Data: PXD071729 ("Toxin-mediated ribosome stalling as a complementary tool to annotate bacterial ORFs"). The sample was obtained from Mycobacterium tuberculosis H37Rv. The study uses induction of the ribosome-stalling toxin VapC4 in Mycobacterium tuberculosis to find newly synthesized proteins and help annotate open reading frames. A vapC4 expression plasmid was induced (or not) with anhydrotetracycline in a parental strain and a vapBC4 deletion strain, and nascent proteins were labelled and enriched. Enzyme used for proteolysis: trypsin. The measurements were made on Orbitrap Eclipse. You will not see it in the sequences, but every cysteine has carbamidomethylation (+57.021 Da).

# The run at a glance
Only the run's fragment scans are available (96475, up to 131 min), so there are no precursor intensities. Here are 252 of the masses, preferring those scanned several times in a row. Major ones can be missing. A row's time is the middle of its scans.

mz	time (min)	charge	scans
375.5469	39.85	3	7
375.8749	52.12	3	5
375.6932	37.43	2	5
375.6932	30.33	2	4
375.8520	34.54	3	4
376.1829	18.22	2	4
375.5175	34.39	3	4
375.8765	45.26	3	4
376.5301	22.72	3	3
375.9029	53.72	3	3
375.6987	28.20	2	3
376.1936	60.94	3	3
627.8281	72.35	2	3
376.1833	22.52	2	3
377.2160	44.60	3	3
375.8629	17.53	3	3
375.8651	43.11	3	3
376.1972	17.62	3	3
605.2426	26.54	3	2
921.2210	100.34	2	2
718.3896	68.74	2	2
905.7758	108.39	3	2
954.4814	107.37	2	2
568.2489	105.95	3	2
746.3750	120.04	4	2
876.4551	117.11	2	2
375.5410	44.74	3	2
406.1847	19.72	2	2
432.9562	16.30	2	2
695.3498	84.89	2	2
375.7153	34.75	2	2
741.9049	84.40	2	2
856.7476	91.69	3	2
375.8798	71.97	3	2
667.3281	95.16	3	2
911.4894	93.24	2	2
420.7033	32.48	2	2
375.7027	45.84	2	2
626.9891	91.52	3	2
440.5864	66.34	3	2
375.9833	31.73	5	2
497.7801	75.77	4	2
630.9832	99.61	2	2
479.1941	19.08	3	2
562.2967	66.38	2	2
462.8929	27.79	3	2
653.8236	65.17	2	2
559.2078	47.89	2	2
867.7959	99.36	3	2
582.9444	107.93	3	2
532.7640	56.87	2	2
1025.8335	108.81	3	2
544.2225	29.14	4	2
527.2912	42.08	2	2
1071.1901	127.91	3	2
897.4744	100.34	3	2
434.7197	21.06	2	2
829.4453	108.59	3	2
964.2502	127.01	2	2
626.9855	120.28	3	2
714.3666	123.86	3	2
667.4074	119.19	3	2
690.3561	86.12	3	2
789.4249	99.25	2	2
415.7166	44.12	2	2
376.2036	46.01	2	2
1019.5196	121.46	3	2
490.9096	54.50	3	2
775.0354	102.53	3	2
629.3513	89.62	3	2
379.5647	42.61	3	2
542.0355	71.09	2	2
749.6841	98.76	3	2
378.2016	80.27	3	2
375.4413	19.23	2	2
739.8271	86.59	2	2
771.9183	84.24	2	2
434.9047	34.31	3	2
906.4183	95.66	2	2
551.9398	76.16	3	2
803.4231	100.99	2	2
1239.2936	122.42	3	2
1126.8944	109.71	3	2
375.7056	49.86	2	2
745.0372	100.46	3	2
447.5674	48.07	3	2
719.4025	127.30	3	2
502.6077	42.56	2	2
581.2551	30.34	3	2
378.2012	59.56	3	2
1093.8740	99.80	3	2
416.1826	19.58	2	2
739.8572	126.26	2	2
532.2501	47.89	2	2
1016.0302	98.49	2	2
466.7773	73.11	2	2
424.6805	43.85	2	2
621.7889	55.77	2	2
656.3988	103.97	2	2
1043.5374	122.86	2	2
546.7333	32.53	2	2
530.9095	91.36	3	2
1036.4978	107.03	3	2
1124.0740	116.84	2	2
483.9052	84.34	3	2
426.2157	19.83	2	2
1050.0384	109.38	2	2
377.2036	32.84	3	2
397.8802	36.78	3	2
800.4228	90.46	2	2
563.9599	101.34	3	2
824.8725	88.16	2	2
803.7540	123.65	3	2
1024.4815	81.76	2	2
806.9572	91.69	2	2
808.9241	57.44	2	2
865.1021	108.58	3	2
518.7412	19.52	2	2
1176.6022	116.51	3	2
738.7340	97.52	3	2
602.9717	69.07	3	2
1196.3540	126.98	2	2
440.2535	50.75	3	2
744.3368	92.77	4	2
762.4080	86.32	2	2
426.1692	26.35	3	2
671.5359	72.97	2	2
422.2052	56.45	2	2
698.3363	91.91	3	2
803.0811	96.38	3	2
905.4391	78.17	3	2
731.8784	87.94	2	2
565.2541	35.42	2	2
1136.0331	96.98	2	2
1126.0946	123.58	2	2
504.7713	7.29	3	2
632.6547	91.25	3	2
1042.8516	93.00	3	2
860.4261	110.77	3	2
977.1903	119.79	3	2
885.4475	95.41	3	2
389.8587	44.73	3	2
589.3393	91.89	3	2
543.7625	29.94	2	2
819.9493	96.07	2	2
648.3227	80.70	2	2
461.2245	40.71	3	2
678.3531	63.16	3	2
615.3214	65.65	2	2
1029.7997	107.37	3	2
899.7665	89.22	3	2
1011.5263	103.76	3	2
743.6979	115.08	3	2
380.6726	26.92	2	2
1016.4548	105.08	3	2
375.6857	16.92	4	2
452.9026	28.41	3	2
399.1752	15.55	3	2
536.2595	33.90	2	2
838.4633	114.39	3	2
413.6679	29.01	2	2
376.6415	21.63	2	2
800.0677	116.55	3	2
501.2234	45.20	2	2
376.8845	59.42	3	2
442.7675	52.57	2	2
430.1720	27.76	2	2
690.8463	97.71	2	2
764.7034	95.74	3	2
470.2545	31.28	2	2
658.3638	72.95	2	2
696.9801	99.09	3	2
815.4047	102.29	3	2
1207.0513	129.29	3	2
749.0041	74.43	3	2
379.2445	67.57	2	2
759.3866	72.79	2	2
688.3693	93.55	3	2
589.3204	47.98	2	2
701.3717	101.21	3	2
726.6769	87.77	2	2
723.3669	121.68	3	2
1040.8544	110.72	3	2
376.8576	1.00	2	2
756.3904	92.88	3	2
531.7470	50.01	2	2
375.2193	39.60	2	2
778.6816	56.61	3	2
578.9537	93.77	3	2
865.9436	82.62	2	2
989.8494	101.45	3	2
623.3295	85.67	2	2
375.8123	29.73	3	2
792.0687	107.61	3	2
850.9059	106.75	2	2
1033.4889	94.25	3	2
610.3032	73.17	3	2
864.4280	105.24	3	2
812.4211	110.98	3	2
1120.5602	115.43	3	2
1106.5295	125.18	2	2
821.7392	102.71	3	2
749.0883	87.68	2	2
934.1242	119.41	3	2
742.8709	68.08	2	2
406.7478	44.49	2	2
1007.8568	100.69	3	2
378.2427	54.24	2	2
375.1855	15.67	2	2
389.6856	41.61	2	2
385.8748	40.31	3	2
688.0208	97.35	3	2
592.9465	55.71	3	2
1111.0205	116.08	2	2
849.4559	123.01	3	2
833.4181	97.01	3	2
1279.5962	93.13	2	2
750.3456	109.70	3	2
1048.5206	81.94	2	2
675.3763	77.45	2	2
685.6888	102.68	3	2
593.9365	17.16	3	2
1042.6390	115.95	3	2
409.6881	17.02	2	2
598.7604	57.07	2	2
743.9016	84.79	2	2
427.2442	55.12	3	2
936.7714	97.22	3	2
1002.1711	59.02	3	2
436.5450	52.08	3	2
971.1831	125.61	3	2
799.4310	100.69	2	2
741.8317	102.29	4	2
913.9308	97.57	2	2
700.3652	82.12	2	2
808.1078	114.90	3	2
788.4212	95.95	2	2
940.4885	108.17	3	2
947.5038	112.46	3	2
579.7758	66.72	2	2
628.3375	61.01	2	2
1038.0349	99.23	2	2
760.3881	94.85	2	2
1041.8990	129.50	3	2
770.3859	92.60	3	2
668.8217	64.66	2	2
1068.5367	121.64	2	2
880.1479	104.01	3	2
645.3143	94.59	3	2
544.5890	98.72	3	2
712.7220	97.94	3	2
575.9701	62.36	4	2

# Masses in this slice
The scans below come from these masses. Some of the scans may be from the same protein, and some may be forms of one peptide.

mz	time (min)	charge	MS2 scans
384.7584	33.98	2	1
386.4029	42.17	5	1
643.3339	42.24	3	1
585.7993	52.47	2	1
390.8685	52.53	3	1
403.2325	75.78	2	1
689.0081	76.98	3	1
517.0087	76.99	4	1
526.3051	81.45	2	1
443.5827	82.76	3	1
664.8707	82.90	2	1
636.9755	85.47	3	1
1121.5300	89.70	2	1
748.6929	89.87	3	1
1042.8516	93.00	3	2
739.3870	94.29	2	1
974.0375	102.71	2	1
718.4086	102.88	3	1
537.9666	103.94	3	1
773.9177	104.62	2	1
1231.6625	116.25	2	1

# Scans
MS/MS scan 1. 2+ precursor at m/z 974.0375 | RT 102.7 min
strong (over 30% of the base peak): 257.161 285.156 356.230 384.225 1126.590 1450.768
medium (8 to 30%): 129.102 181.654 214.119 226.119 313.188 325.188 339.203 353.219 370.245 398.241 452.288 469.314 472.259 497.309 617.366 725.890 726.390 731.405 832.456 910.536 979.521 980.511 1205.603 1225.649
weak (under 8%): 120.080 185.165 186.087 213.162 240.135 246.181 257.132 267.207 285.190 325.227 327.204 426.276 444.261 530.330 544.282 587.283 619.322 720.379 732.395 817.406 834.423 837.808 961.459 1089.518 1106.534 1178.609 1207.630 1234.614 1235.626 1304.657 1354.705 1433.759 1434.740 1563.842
Fragment annotation: [(246.181, "y2+ +VK"), (530.330, "y5+ +GQV"), (617.366, "y6+ +S"), (731.405, "y7+ +N"), (832.456, "y8+ +T"), (979.521, "y9+ +F"), (1126.590, "y10+ +F"), (1225.649, "y11+ +V"), (1450.768, "y13+ +PQ"), (725.890, "y13++"), (1563.842, "y14+ +I"), (186.087, "b3+ +AGG"), (285.156, "b4+ +V"), (384.225, "b5+ +V"), (497.309, "b6+ +I"), (129.102, "y1-H2O+"), (257.161, "a4+"), (356.230, "a5+"), (469.314, "a6+"), (214.119, "int. GGV"), (226.119, "int. PQ"), (313.188, "int. GGVV"), (325.188, "int. PQV"), (327.204, "int. QVV"), (339.203, "int. IPQ"), (472.259, "int. PQVF"), (619.322, "int. PQVFF"), (120.080, "immonium F"), (726.390, "y13++ iso1")]
Proposed sequence: AGGVVIPQVFFTNSGQVVK - 99%
Protein: DNA-binding protein Rv2175c (Rv2175c, O53509)

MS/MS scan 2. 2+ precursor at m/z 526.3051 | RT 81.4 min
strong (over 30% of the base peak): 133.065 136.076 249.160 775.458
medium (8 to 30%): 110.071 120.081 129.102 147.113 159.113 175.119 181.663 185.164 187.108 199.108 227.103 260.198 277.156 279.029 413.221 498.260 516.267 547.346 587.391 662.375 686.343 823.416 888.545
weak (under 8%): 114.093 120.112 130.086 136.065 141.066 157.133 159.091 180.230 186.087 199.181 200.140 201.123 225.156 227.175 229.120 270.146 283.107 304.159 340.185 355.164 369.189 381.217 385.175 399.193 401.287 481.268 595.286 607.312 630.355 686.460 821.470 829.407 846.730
Fragment annotation: [(147.113, "y1+ +K"), (260.198, "y2+ +I"), (547.346, "y5+ +TSV"), (662.375, "y6+ +D"), (775.458, "y7+ +L"), (888.545, "y8+ +L"), (277.156, "b2+ +YL"), (129.102, "y1-H2O+"), (130.086, "y1-NH3+"), (249.160, "a2+"), (159.113, "int. SV-CO"), (187.108, "int. SV"), (199.181, "int. LL-CO"), (201.123, "int. LD-CO"), (227.175, "int. LL"), (229.120, "int. LD"), (136.076, "immonium Y")]
Proposed sequence: YLLDTSVIK - 99%
Protein: Ribonuclease VapC51 (vapC51, L0T5V6)

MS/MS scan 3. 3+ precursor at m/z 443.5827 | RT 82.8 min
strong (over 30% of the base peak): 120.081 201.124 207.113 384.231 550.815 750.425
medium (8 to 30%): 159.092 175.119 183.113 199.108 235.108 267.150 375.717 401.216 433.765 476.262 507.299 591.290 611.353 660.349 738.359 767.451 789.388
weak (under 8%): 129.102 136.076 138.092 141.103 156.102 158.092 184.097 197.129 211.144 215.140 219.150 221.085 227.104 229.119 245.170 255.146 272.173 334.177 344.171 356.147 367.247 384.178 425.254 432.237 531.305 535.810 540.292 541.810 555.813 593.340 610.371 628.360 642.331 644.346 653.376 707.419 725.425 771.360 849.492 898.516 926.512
Fragment annotation: [(175.119, "y1+ +R"), (401.216, "y3+ +PE"), (767.451, "y6+ +PLR"), (384.231, "y6++"), (433.765, "y7++ +V"), (507.299, "y8++ +F"), (550.815, "y9++ +S"), (229.119, "b2+ +DL"), (158.092, "y1-NH3+"), (540.292, "y4-NH3+"), (653.376, "y5-NH3+"), (750.425, "y6-NH3+"), (375.717, "y6-NH3++"), (849.492, "y7-NH3+"), (425.254, "y7-NH3++"), (541.810, "y9-H2O++"), (201.124, "a2+"), (197.129, "int. VP"), (199.108, "int. PE-CO"), (207.113, "int. SF-CO"), (211.144, "int. PL"), (227.104, "int. PE"), (235.108, "int. SF"), (334.177, "int. SFV"), (367.247, "int. PLR"), (593.340, "int. PLRPE"), (120.081, "immonium F")]
Proposed sequence: DLSFVPLRPER - 98%
Protein: DNA ligase C (ligC, L0TDE1)

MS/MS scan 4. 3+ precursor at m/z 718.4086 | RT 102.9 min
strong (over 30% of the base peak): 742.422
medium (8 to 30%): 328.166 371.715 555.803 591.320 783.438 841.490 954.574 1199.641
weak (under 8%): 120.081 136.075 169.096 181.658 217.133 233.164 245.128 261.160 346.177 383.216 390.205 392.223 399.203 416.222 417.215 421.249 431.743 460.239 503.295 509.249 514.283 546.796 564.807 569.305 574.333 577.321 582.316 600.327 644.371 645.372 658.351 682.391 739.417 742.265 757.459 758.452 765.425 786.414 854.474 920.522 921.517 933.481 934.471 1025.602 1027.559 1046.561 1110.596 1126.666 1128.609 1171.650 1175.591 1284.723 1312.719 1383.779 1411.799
Fragment annotation: [(503.295, "y5+"), (574.333, "y6+ +A"), (645.372, "y7+ +A"), (742.422, "y8+ +P"), (371.715, "y8++"), (841.490, "y9+ +V"), (421.249, "y9++"), (954.574, "y10+ +I"), (1126.666, "y12+ +TA"), (569.305, "b5+"), (682.391, "b6+ +L"), (783.438, "b7+ +T"), (392.223, "b7++"), (1027.559, "b9+ +PF"), (514.283, "b9++"), (1128.609, "b10+ +T"), (564.807, "b10++"), (1199.641, "b11+ +A"), (600.327, "b11++"), (1312.719, "b12+ +I"), (1411.799, "b13+ +V"), (854.474, "b17++"), (765.425, "b7-H2O+"), (383.216, "b7-H2O++"), (431.743, "b8-H2O++"), (1110.596, "b10-H2O+"), (555.803, "b10-H2O++"), (591.320, "b11-H2O++"), (1171.650, "a11+"), (169.096, "int. PA"), (217.133, "int. PF-CO"), (245.128, "int. PF"), (328.166, "int. TPF-H2O"), (346.177, "int. TPF"), (417.215, "int. PFTA"), (120.081, "immonium F")]
Proposed sequence: SRPEVLTPFTAIVPAAGLGTR - 99%
Protein: UTP--glucose-1-phosphate uridylyltransferase (galU, O05576)

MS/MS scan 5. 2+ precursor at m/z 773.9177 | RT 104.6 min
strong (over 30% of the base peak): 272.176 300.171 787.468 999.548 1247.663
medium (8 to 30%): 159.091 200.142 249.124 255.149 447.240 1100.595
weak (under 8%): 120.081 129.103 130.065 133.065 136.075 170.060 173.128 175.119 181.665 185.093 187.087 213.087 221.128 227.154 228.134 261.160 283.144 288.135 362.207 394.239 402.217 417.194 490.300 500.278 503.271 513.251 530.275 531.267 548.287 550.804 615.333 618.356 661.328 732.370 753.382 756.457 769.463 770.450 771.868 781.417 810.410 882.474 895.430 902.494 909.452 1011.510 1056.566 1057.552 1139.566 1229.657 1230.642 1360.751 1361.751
Fragment annotation: [(175.119, "y1+ +R"), (490.300, "y4+ +TIT"), (787.468, "y7+ +PSL"), (394.239, "y7++"), (902.494, "y8+ +D"), (999.548, "y9+ +P"), (500.278, "y9++"), (1100.595, "y10+ +T"), (550.804, "y10++"), (1247.663, "y11+ +F"), (1360.751, "y12+ +L"), (300.171, "b2+ +WL"), (447.240, "b3+ +F"), (548.287, "b4+ +T"), (769.463, "y7-H2O+"), (1229.657, "y11-H2O+"), (1230.642, "y11-NH3+"), (615.333, "y11-H2O++"), (530.275, "b4-H2O+"), (272.176, "a2+"), (185.093, "int. PS"), (213.087, "int. PD"), (221.128, "int. FT-CO"), (249.124, "int. FT"), (261.160, "int. LF"), (362.207, "int. LFT"), (120.081, "immonium F"), (159.091, "immonium W"), (1361.751, "y12+ iso1")]
Proposed sequence: WLFTPDPSLTITR - 99%
Protein: DNA-binding protein Rv2175c (Rv2175c, O53509)

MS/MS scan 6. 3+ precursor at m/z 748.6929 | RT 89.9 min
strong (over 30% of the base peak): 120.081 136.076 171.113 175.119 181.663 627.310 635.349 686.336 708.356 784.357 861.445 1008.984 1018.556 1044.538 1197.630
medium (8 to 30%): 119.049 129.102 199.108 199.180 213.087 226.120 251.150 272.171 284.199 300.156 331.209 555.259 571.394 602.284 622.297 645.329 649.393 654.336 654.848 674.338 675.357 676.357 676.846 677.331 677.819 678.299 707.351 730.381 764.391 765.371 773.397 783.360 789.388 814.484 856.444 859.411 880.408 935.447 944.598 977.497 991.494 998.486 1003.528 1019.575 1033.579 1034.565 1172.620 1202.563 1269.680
Fragment annotation: [(175.119, "y1+ +R"), (272.171, "y2+ +P"), (764.391, "y6+"), (861.445, "y7+ +P"), (1202.563, "y10+ +PDE"), (765.371, "y13++ +VLD"), (880.408, "y15++ +DD"), (645.329, "y5-H2O+"), (136.076, "immonium Y")]
Proposed sequence: GSIPAGDDVLDPDEPTYDLPR with an M+2 precursor - 70%; else anything else - 30%
Protein: DNA-binding protein Rv2175c (Rv2175c, O53509), if the peptide is right

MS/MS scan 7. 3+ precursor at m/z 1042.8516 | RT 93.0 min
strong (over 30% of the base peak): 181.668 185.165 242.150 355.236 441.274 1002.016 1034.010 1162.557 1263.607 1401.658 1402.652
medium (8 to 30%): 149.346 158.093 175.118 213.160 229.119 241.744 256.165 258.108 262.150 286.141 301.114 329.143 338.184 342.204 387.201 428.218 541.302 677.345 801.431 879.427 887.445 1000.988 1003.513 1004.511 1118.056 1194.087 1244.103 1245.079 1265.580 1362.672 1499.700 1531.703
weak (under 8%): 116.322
Fragment annotation: [(175.118, "y1+ +R"), (677.345, "y6+"), (1162.557, "y11+"), (1263.607, "y12+ +T"), (1362.672, "y13+ +V"), (1244.103, "y25++"), (256.165, "b3+ +AAL"), (355.236, "b4+ +V"), (541.302, "b6+ +DA"), (158.093, "y1-NH3+"), (258.108, "int. ADA"), (286.141, "int. VDA"), (338.184, "int. SIH")]
Proposed sequence: AALVDAVTGSGADADLSIHVTPATTDMATAQR - 90%
Protein: DNA ligase C (ligC, L0TDE1)

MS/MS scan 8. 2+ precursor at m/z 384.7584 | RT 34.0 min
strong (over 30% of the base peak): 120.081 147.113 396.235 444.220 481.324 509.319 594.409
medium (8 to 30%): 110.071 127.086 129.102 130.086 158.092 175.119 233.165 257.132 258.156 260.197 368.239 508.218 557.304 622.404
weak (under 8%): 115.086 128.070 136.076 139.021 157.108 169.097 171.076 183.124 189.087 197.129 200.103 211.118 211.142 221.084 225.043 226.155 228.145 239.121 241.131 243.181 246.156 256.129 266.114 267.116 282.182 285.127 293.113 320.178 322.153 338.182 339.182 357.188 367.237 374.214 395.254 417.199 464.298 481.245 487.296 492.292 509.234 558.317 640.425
Fragment annotation: [(147.113, "y1+ +K"), (260.197, "y2+ +I"), (228.145, "b2+ +RA"), (396.235, "b4+ +PA"), (509.319, "b5+ +L"), (622.404, "b6+ +I"), (129.102, "y1-H2O+"), (130.086, "y1-NH3+"), (211.118, "b2-NH3+"), (492.292, "b5-NH3+"), (246.156, "b5-H2O++"), (368.239, "a4+"), (481.324, "a5+"), (594.409, "a6+"), (282.182, "int. PAL")]
Proposed sequence: RAPALIK - 90%
Protein: UTP--glucose-1-phosphate uridylyltransferase (galU, O05576)

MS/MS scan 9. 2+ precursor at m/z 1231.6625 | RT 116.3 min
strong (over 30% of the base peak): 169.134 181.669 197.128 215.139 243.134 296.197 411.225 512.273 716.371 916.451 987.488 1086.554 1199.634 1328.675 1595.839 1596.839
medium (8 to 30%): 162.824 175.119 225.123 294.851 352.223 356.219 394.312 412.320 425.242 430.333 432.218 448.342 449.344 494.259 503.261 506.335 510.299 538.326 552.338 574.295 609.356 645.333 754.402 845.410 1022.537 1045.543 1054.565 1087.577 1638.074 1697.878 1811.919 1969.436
Fragment annotation: [(175.119, "y1+ +R"), (432.218, "y4+ +GAE"), (503.261, "y5+ +A"), (574.295, "y6+ +A"), (645.333, "y7+ +A"), (716.371, "y8+ +A"), (845.410, "y9+ +E"), (916.451, "y10+ +A"), (987.488, "y11+ +A"), (1086.554, "y12+ +V"), (1199.634, "y13+ +L"), (1328.675, "y14+ +E"), (1595.839, "y17+ +PGI"), (1811.919, "y19+ +DT"), (243.134, "b2+ +EL"), (356.219, "b3+ +L"), (552.338, "b5+ +PV"), (1045.543, "y22-NH3++"), (225.123, "b2-H2O+"), (215.139, "a2+"), (169.134, "int. PV-CO"), (197.128, "int. PV"), (296.197, "int. PVV"), (411.225, "int. PVVD"), (512.273, "int. PVVDT"), (1596.839, "y17+ iso1")]
Proposed sequence: ELLPVVDTPGIELVAAEAAAAGAER - 99%
Protein: UTP--glucose-1-phosphate uridylyltransferase (galU, O05576)

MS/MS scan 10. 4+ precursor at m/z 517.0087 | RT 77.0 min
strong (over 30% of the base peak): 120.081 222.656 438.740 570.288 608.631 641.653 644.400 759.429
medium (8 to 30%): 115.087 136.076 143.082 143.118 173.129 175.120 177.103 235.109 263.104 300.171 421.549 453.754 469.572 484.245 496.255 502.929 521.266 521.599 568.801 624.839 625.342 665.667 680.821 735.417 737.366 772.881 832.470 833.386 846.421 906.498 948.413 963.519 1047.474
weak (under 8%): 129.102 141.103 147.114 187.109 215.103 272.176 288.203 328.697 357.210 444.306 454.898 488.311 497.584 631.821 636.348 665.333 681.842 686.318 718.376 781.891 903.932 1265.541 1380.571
Fragment annotation: [(175.120, "y1+ +R"), (444.306, "y3+ +LR"), (222.656, "y3++"), (328.697, "y5++ +PD"), (357.210, "y6++ +G"), (438.740, "y7++ +Y"), (496.255, "y8++ +D"), (631.821, "y10++ +RD"), (421.549, "y10+++"), (497.584, "y12+++ +LD"), (521.266, "y13+++ +A"), (570.288, "y14+++ +F"), (608.631, "y15+++ +D"), (641.653, "y16+++ +V"), (665.333, "y17+++ +A"), (143.082, "b2+ +AA"), (680.821, "y11-NH3++"), (737.366, "y12-NH3++"), (772.881, "y13-NH3++"), (846.421, "y14-NH3++"), (903.932, "y15-NH3++"), (115.087, "a2+"), (187.109, "int. VD-CO"), (215.103, "int. VD"), (235.109, "int. DF-CO"), (263.104, "int. DF"), (120.081, "immonium F"), (136.076, "immonium Y"), (521.599, "y13+++ iso1"), (665.667, "y17+++ iso1")]
Proposed sequence: AAVDFALDRDDYGPDLRR - 99%
Protein: UTP--glucose-1-phosphate uridylyltransferase (galU, O05576)
Another precursor seems to contribute: AGFDGVELVK, charge 2, m/z 517.78; its peaks: y1+ 147.114, y4+ 488.311, y6+ 644.400, y7+ 759.429, y8+ 906.498, y9+ 963.519

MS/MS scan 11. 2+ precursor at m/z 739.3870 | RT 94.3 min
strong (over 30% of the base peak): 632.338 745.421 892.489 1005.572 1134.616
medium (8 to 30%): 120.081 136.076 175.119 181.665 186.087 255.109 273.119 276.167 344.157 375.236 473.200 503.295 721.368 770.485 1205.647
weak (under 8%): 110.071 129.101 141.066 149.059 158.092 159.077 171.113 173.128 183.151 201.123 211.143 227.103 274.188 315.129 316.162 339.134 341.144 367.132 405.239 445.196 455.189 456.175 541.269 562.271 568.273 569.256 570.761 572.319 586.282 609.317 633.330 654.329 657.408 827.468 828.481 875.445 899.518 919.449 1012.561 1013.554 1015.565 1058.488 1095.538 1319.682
Fragment annotation: [(175.119, "y1+ +R"), (276.167, "y2+ +T"), (375.236, "y3+ +V"), (503.295, "y4+ +Q"), (632.338, "y5+ +E"), (745.421, "y6+ +I"), (892.489, "y7+ +F"), (1005.572, "y8+ +L"), (1134.616, "y9+ +E"), (1205.647, "y10+ +A"), (1319.682, "y11+ +N"), (159.077, "b2+ +GT"), (273.119, "b3+ +N"), (344.157, "b4+ +A"), (473.200, "b5+ +E"), (586.282, "b6+ +L"), (158.092, "y1-NH3+"), (141.066, "b2-H2O+"), (255.109, "b3-H2O+"), (455.189, "b5-H2O+"), (456.175, "b5-NH3+"), (568.273, "b6-H2O+"), (569.256, "b6-NH3+"), (316.162, "a4+"), (173.128, "int. VT-CO"), (186.087, "int. NA"), (201.123, "int. VT"), (315.129, "int. NAE"), (120.081, "immonium F")]
Proposed sequence: GTNAELFIEQVTR - 99%
Protein: Three-Cys-motif partner protein TcmP (Rv2735c, I6Y1K7)

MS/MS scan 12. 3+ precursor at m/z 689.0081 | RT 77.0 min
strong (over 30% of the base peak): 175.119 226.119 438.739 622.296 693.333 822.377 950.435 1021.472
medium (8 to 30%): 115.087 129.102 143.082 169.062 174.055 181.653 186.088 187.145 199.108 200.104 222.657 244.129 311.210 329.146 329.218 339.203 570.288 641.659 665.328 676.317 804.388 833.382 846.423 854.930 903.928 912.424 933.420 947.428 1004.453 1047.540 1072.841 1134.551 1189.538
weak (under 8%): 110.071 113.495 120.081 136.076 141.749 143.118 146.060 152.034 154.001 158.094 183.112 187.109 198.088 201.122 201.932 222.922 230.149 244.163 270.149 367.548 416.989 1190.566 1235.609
Same neutral mass as scan 10, in a different charge state and at about the same time. Recurring here: that scan's b2+, y1+, y3++, y7++ and y17+++.
Fragment annotation: [(175.119, "y1+ +R"), (222.657, "y3++ +LR"), (438.739, "y7++"), (854.930, "y14++"), (912.424, "y15++ +D"), (665.328, "y17+++ +AV"), (143.082, "b2+ +AA"), (1189.538, "b11+"), (158.094, "y1-NH3+"), (846.423, "y14-NH3++"), (903.928, "y15-NH3++"), (115.087, "a2+"), (120.081, "immonium F"), (136.076, "immonium Y")]
Proposed sequence: AAVDFALDRDDYGPDLRR - 90%
Protein: UTP--glucose-1-phosphate uridylyltransferase (galU, O05576)

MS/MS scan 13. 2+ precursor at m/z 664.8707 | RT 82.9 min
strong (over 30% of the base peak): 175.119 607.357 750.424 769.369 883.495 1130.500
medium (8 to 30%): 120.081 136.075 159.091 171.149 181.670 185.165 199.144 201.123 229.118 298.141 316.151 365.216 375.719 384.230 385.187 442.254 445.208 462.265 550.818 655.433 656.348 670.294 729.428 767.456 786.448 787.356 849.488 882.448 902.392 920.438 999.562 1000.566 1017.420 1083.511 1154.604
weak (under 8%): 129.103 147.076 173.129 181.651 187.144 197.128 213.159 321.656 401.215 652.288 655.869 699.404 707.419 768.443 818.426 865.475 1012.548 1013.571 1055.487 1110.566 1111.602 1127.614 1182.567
Same neutral mass as scan 3, at another charge and at about the same time. Shared peaks include that scan's b2+, y1+, y3+, y6+, y6++ and y9++.
Fragment annotation: [(175.119, "y1+ +R"), (401.215, "y3+ +PE"), (767.456, "y6+ +PLR"), (384.230, "y6++"), (550.818, "y9++ +SFV"), (607.357, "y10++ +L"), (229.118, "b2+ +DL"), (316.151, "b3+ +S"), (1154.604, "b10+"), (750.424, "y6-NH3+"), (375.719, "y6-NH3++"), (849.488, "y7-NH3+"), (298.141, "b3-H2O+"), (445.208, "b4-H2O+"), (201.123, "a2+"), (655.869, "p-H2O++"), (656.348, "p-NH3++"), (120.081, "immonium F")]
Proposed sequence: DLSFVPLRPER - 99%
Protein: DNA ligase C (ligC, L0TDE1)
Another precursor seems to contribute: HQGM(ox)SIVLVEPGPGLTVSR, charge 3, m/z 665.02; its peaks: y4+ 462.265, b6+ 670.294, y7+ 729.428, b7+ 769.369, y8+ 786.448, b8+ 882.448, y9+ 883.495, y10+ 1012.548, b10+ 1110.566

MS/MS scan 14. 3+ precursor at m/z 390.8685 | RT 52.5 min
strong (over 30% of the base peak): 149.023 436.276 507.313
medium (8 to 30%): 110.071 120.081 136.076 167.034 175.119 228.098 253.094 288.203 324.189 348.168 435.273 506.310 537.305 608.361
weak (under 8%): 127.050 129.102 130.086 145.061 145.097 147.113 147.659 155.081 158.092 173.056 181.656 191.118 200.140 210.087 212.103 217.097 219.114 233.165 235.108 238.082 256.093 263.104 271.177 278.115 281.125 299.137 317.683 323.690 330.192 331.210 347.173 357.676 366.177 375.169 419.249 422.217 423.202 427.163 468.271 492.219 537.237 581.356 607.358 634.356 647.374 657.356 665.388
Fragment annotation: [(147.113, "y1+ +K"), (537.305, "y5+"), (634.356, "y6+ +P"), (317.683, "y6++"), (253.094, "b2+ +HD"), (127.050, "b2++"), (366.177, "b3+ +L"), (423.202, "b4+ +G"), (212.103, "b4++"), (537.237, "b5+ +N"), (129.102, "y1-H2O+"), (130.086, "y1-NH3+"), (348.168, "b3-H2O+"), (110.071, "immonium H"), (136.076, "immonium Y")]
Proposed sequence: HDLGNPGGYLK - 99%
Protein: UTP--glucose-1-phosphate uridylyltransferase (galU, O05576)

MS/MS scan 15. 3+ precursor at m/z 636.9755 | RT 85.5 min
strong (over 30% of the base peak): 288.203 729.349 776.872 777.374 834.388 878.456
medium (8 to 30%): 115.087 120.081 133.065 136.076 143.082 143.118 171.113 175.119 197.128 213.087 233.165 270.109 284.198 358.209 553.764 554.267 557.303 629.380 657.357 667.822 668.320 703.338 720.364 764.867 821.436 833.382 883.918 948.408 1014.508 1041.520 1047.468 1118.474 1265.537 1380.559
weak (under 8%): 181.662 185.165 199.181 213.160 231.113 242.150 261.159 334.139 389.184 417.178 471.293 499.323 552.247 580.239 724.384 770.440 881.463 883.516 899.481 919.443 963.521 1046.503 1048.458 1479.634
Compared with scan 12, this peptide measures about 156.10 Da lighter. Recurring here: scan 12's b2+ and y1+. Moved by the same mass, divided by the ion's charge: scan 12's y14++ to 776.872 (y13++ here), y15++ to 834.388 (y14++ here).
Fragment annotation: [(175.119, "y1+ +R"), (288.203, "y2+ +L"), (557.303, "y5+ +GPD"), (720.364, "y6+ +Y"), (553.764, "y9++ +RDD"), (667.822, "y11++ +LD"), (703.338, "y12++ +A"), (776.872, "y13++ +F"), (834.388, "y14++ +D"), (883.918, "y15++ +V"), (919.443, "y16++ +A"), (143.082, "b2+ +AA"), (242.150, "b3+ +V"), (115.087, "a2+"), (270.109, "int. GPD"), (334.139, "int. DFA"), (120.081, "immonium F"), (136.076, "immonium Y"), (554.267, "y9++ iso1"), (668.320, "y11++ iso1"), (777.374, "y13++ iso1")]
Proposed sequence: AAVDFALDRDDYGPDLR - 99%
Protein: UTP--glucose-1-phosphate uridylyltransferase (galU, O05576)
Another precursor seems to contribute: FLDELGELPNK, charge 2, m/z 637.84; its peaks: b2+ 261.159, y3+ 358.209, y4+ 471.293, y6+ 657.357, y7+ 770.440, y8+ 899.481, b9+ 1014.508

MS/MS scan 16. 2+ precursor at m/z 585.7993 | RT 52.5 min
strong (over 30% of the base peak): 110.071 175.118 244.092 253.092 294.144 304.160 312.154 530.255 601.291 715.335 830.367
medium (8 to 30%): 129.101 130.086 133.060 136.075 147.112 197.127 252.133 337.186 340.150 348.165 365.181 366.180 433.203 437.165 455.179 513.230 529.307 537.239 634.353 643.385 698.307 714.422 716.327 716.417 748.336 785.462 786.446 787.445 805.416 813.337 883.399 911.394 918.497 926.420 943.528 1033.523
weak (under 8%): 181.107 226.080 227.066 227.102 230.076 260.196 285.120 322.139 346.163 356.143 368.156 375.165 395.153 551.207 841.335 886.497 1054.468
The same neutral mass as scan 14, in a different charge state and at about the same time. Shared peaks include scan 14's b2+, b3+, b5+, y1+ and y6+.
Fragment annotation: [(147.112, "y1+ +K"), (260.196, "y2+ +L"), (634.353, "y6+"), (805.416, "y8+ +GN"), (918.497, "y9+ +L"), (1033.523, "y10+ +D"), (253.092, "b2+ +HD"), (366.180, "b3+ +L"), (537.239, "b5+ +GN"), (346.163, "b7++ +PG"), (748.336, "b8+ +G"), (911.394, "b9+ +Y"), (129.101, "y1-H2O+"), (130.086, "y1-NH3+"), (348.165, "b3-H2O+"), (883.399, "a9+"), (375.165, "int. PGGY"), (110.071, "immonium H"), (136.075, "immonium Y")]
Proposed sequence: HDLGNPGGYLK - 99%
Protein: UTP--glucose-1-phosphate uridylyltransferase (galU, O05576)

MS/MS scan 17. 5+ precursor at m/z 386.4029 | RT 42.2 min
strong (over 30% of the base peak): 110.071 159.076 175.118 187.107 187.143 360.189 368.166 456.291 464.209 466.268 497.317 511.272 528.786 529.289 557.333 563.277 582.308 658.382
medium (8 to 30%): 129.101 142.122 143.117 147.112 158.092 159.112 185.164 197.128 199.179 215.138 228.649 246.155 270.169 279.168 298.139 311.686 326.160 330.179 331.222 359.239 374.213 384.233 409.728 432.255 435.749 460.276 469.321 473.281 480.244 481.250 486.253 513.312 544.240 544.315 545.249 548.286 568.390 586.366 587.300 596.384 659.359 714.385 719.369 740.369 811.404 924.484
Fragment annotation: [(175.118, "y1+ +R"), (246.155, "y2+ +A"), (374.213, "y3+ +Q"), (511.272, "y4+ +H"), (582.308, "y5+ +A"), (719.369, "y6+ +H"), (360.189, "y6++"), (548.286, "y15+++"), (811.404, "b8+"), (158.092, "y1-NH3+"), (159.076, "a2+"), (110.071, "immonium H")]
Proposed sequence: DAVSNARPVDALHAHQAR - 90%
Protein: DNA-binding protein Rv2175c (Rv2175c, O53509)
Another precursor seems to contribute: RAGVLVVSSDR, charge 3, m/z 386.89; its peaks: b4+ 384.233, y4+ 464.209, b5+ 497.317, y5+ 563.277, b6+ 596.384

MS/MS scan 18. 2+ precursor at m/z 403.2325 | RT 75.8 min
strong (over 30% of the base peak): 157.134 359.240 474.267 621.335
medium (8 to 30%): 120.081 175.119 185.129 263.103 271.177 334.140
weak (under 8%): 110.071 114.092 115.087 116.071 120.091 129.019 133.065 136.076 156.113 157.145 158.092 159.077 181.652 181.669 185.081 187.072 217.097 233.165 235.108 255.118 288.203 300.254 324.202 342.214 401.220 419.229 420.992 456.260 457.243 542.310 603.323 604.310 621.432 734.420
Fragment annotation: [(175.119, "y1+ +R"), (288.203, "y2+ +L"), (359.240, "y3+ +A"), (474.267, "y4+ +D"), (621.335, "y5+ +F"), (734.420, "y6+ +I"), (185.129, "b2+ +AI"), (158.092, "y1-NH3+"), (271.177, "y2-NH3+"), (342.214, "y3-NH3+"), (456.260, "y4-H2O+"), (457.243, "y4-NH3+"), (603.323, "y5-H2O+"), (604.310, "y5-NH3+"), (157.134, "a2+"), (159.077, "int. DA-CO"), (187.072, "int. DA"), (235.108, "int. FD-CO"), (263.103, "int. FD"), (334.140, "int. FDA"), (120.081, "immonium F")]
Proposed sequence: AIFDALR - 99%
Protein: UTP--glucose-1-phosphate uridylyltransferase (galU, O05576)

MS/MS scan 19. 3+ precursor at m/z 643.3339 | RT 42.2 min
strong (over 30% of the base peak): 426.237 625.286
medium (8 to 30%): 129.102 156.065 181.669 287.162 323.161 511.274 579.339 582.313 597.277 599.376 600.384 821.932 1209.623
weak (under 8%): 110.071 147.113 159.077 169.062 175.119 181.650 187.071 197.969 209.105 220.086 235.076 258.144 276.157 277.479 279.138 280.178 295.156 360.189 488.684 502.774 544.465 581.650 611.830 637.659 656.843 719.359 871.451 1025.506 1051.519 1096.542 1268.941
The same neutral mass as scan 17, in a different charge state and at about the same time. Recurring here: that scan's y1+, y4+, y5+ and y6++.
Fragment annotation: [(175.119, "y1+ +R"), (511.274, "y4+ +HQA"), (582.313, "y5+ +A"), (360.189, "y6++ +H"), (821.932, "y15++"), (187.071, "b2+ +DA"), (1025.506, "b10+"), (1096.542, "b11+ +A"), (1209.623, "b12+ +L"), (169.062, "b2-H2O+"), (159.077, "a2+"), (258.144, "a3+"), (637.659, "p-NH3+++"), (110.071, "immonium H")]
Proposed sequence: DAVSNARPVDALHAHQAR - 90%
Protein: DNA-binding protein Rv2175c (Rv2175c, O53509)

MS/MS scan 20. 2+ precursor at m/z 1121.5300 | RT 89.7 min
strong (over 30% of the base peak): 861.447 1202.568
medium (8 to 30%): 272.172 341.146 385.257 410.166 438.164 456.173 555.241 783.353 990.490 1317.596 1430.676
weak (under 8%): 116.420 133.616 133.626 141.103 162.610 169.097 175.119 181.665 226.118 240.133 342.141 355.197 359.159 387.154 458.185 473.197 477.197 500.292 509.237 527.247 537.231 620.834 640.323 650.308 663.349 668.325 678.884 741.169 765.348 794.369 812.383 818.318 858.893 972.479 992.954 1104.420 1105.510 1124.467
Fragment annotation: [(175.119, "y1+ +R"), (272.172, "y2+ +P"), (385.257, "y3+ +L"), (663.349, "y5+ +YD"), (861.447, "y7+ +PT"), (990.490, "y8+ +E"), (1105.510, "y9+ +D"), (1202.568, "y10+ +P"), (1317.596, "y11+ +D"), (1430.676, "y12+ +L"), (992.954, "y18++"), (355.197, "b4+"), (812.383, "b9+"), (972.479, "y8-H2O+"), (240.133, "b3-H2O+"), (794.369, "b9-H2O+"), (141.103, "int. PA-CO"), (169.097, "int. PA"), (226.118, "int. PAG"), (341.146, "int. PAGD"), (387.154, "int. GDDV"), (456.173, "int. PAGDD"), (477.197, "int. PTYD"), (555.241, "int. PAGDDV")]
Proposed sequence: GSIPAGDDVLDPDEPTYDLPR - 99%
Protein: DNA-binding protein Rv2175c (Rv2175c, O53509)

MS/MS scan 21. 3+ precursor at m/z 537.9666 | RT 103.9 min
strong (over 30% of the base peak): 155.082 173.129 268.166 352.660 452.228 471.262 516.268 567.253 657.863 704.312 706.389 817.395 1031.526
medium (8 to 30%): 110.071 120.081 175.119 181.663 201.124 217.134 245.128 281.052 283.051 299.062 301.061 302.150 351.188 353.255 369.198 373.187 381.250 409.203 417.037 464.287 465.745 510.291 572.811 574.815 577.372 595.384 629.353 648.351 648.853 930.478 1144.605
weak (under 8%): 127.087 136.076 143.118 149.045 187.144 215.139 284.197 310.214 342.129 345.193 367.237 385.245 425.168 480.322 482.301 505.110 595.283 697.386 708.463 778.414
Fragment annotation: [(175.119, "y1+ +R"), (452.228, "y4+ +GGY"), (567.253, "y5+ +D"), (704.312, "y6+ +H"), (352.660, "y6++"), (817.395, "y7+ +L"), (409.203, "y7++"), (930.478, "y8+ +I"), (465.745, "y8++"), (1031.526, "y9+ +T"), (516.268, "y9++"), (1144.605, "y10+ +L"), (572.811, "y10++"), (629.353, "y11++ +L"), (657.863, "y12++ +G"), (706.389, "y13++ +P"), (471.262, "y13+++"), (201.124, "b2+ +SL"), (648.853, "y12-H2O++"), (697.386, "y13-H2O++"), (173.129, "a2+"), (127.087, "int. PG-CO"), (155.082, "int. PG"), (187.144, "int. LT-CO"), (215.139, "int. LT"), (268.166, "int. LPG"), (284.197, "int. GLL"), (381.250, "int. LPGL"), (385.245, "int. GLLT"), (482.301, "int. PGLLT"), (595.384, "int. PGLLTI"), (110.071, "immonium H"), (136.076, "immonium Y")]
Proposed sequence: SLPGLLTILHDGGYR - 99%
Protein: DNA-binding protein Rv2175c (Rv2175c, O53509)

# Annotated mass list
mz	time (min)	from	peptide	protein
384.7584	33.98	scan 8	RAPALIK	galU
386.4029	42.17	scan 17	DAVSNARPVDALHAHQAR	Rv2175c
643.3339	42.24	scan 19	DAVSNARPVDALHAHQAR	Rv2175c
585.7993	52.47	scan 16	HDLGNPGGYLK	galU
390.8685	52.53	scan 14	HDLGNPGGYLK	galU
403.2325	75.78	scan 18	AIFDALR	galU
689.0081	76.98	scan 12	AAVDFALDRDDYGPDLRR	galU
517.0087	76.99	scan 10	AAVDFALDRDDYGPDLRR	galU
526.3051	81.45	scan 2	YLLDTSVIK	vapC51
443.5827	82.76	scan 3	DLSFVPLRPER	ligC
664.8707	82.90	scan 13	DLSFVPLRPER	ligC
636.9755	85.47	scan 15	AAVDFALDRDDYGPDLR	galU
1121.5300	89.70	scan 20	GSIPAGDDVLDPDEPTYDLPR	Rv2175c
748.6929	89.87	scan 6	GSIPAGDDVLDPDEPTYDLPR with an M+2 precursor (uncertain)	Rv2175c, if the peptide is right
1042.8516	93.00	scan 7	AALVDAVTGSGADADLSIHVTPATTDMATAQR	ligC
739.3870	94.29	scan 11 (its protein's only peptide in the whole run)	GTNAELFIEQVTR	Three-Cys-motif partner protein TcmP (I6Y1K7) (rests on one peptide)
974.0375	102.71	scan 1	AGGVVIPQVFFTNSGQVVK	Rv2175c
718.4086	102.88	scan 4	SRPEVLTPFTAIVPAAGLGTR	galU
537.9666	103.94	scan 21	SLPGLLTILHDGGYR	Rv2175c
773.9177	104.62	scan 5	WLFTPDPSLTITR	Rv2175c
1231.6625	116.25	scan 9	ELLPVVDTPGIELVAAEAAAAGAER	galU

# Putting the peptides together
- Scans 1, 5, 17, 19, 20 and 21: 5 peptides of DNA-binding protein Rv2175c (Rv2175c, O53509). These scans cover residues 14-34, 61-94, 101-113 and 118-135 of its 146 residues. Scan 6 may belong here too.
- Scans 3, 7 and 13: 2 peptides of DNA ligase C (ligC, L0TDE1). These scans cover residues 137-168 and 295-305 of its 358 residues.
- Scans 4, 8, 9, 10, 12, 14, 15, 16 and 18: 7 peptides of UTP--glucose-1-phosphate uridylyltransferase (galU, O05576). These scans cover residues 2-22, 33-57, 97-103, 225-231 and 267-295 of its 306 residues.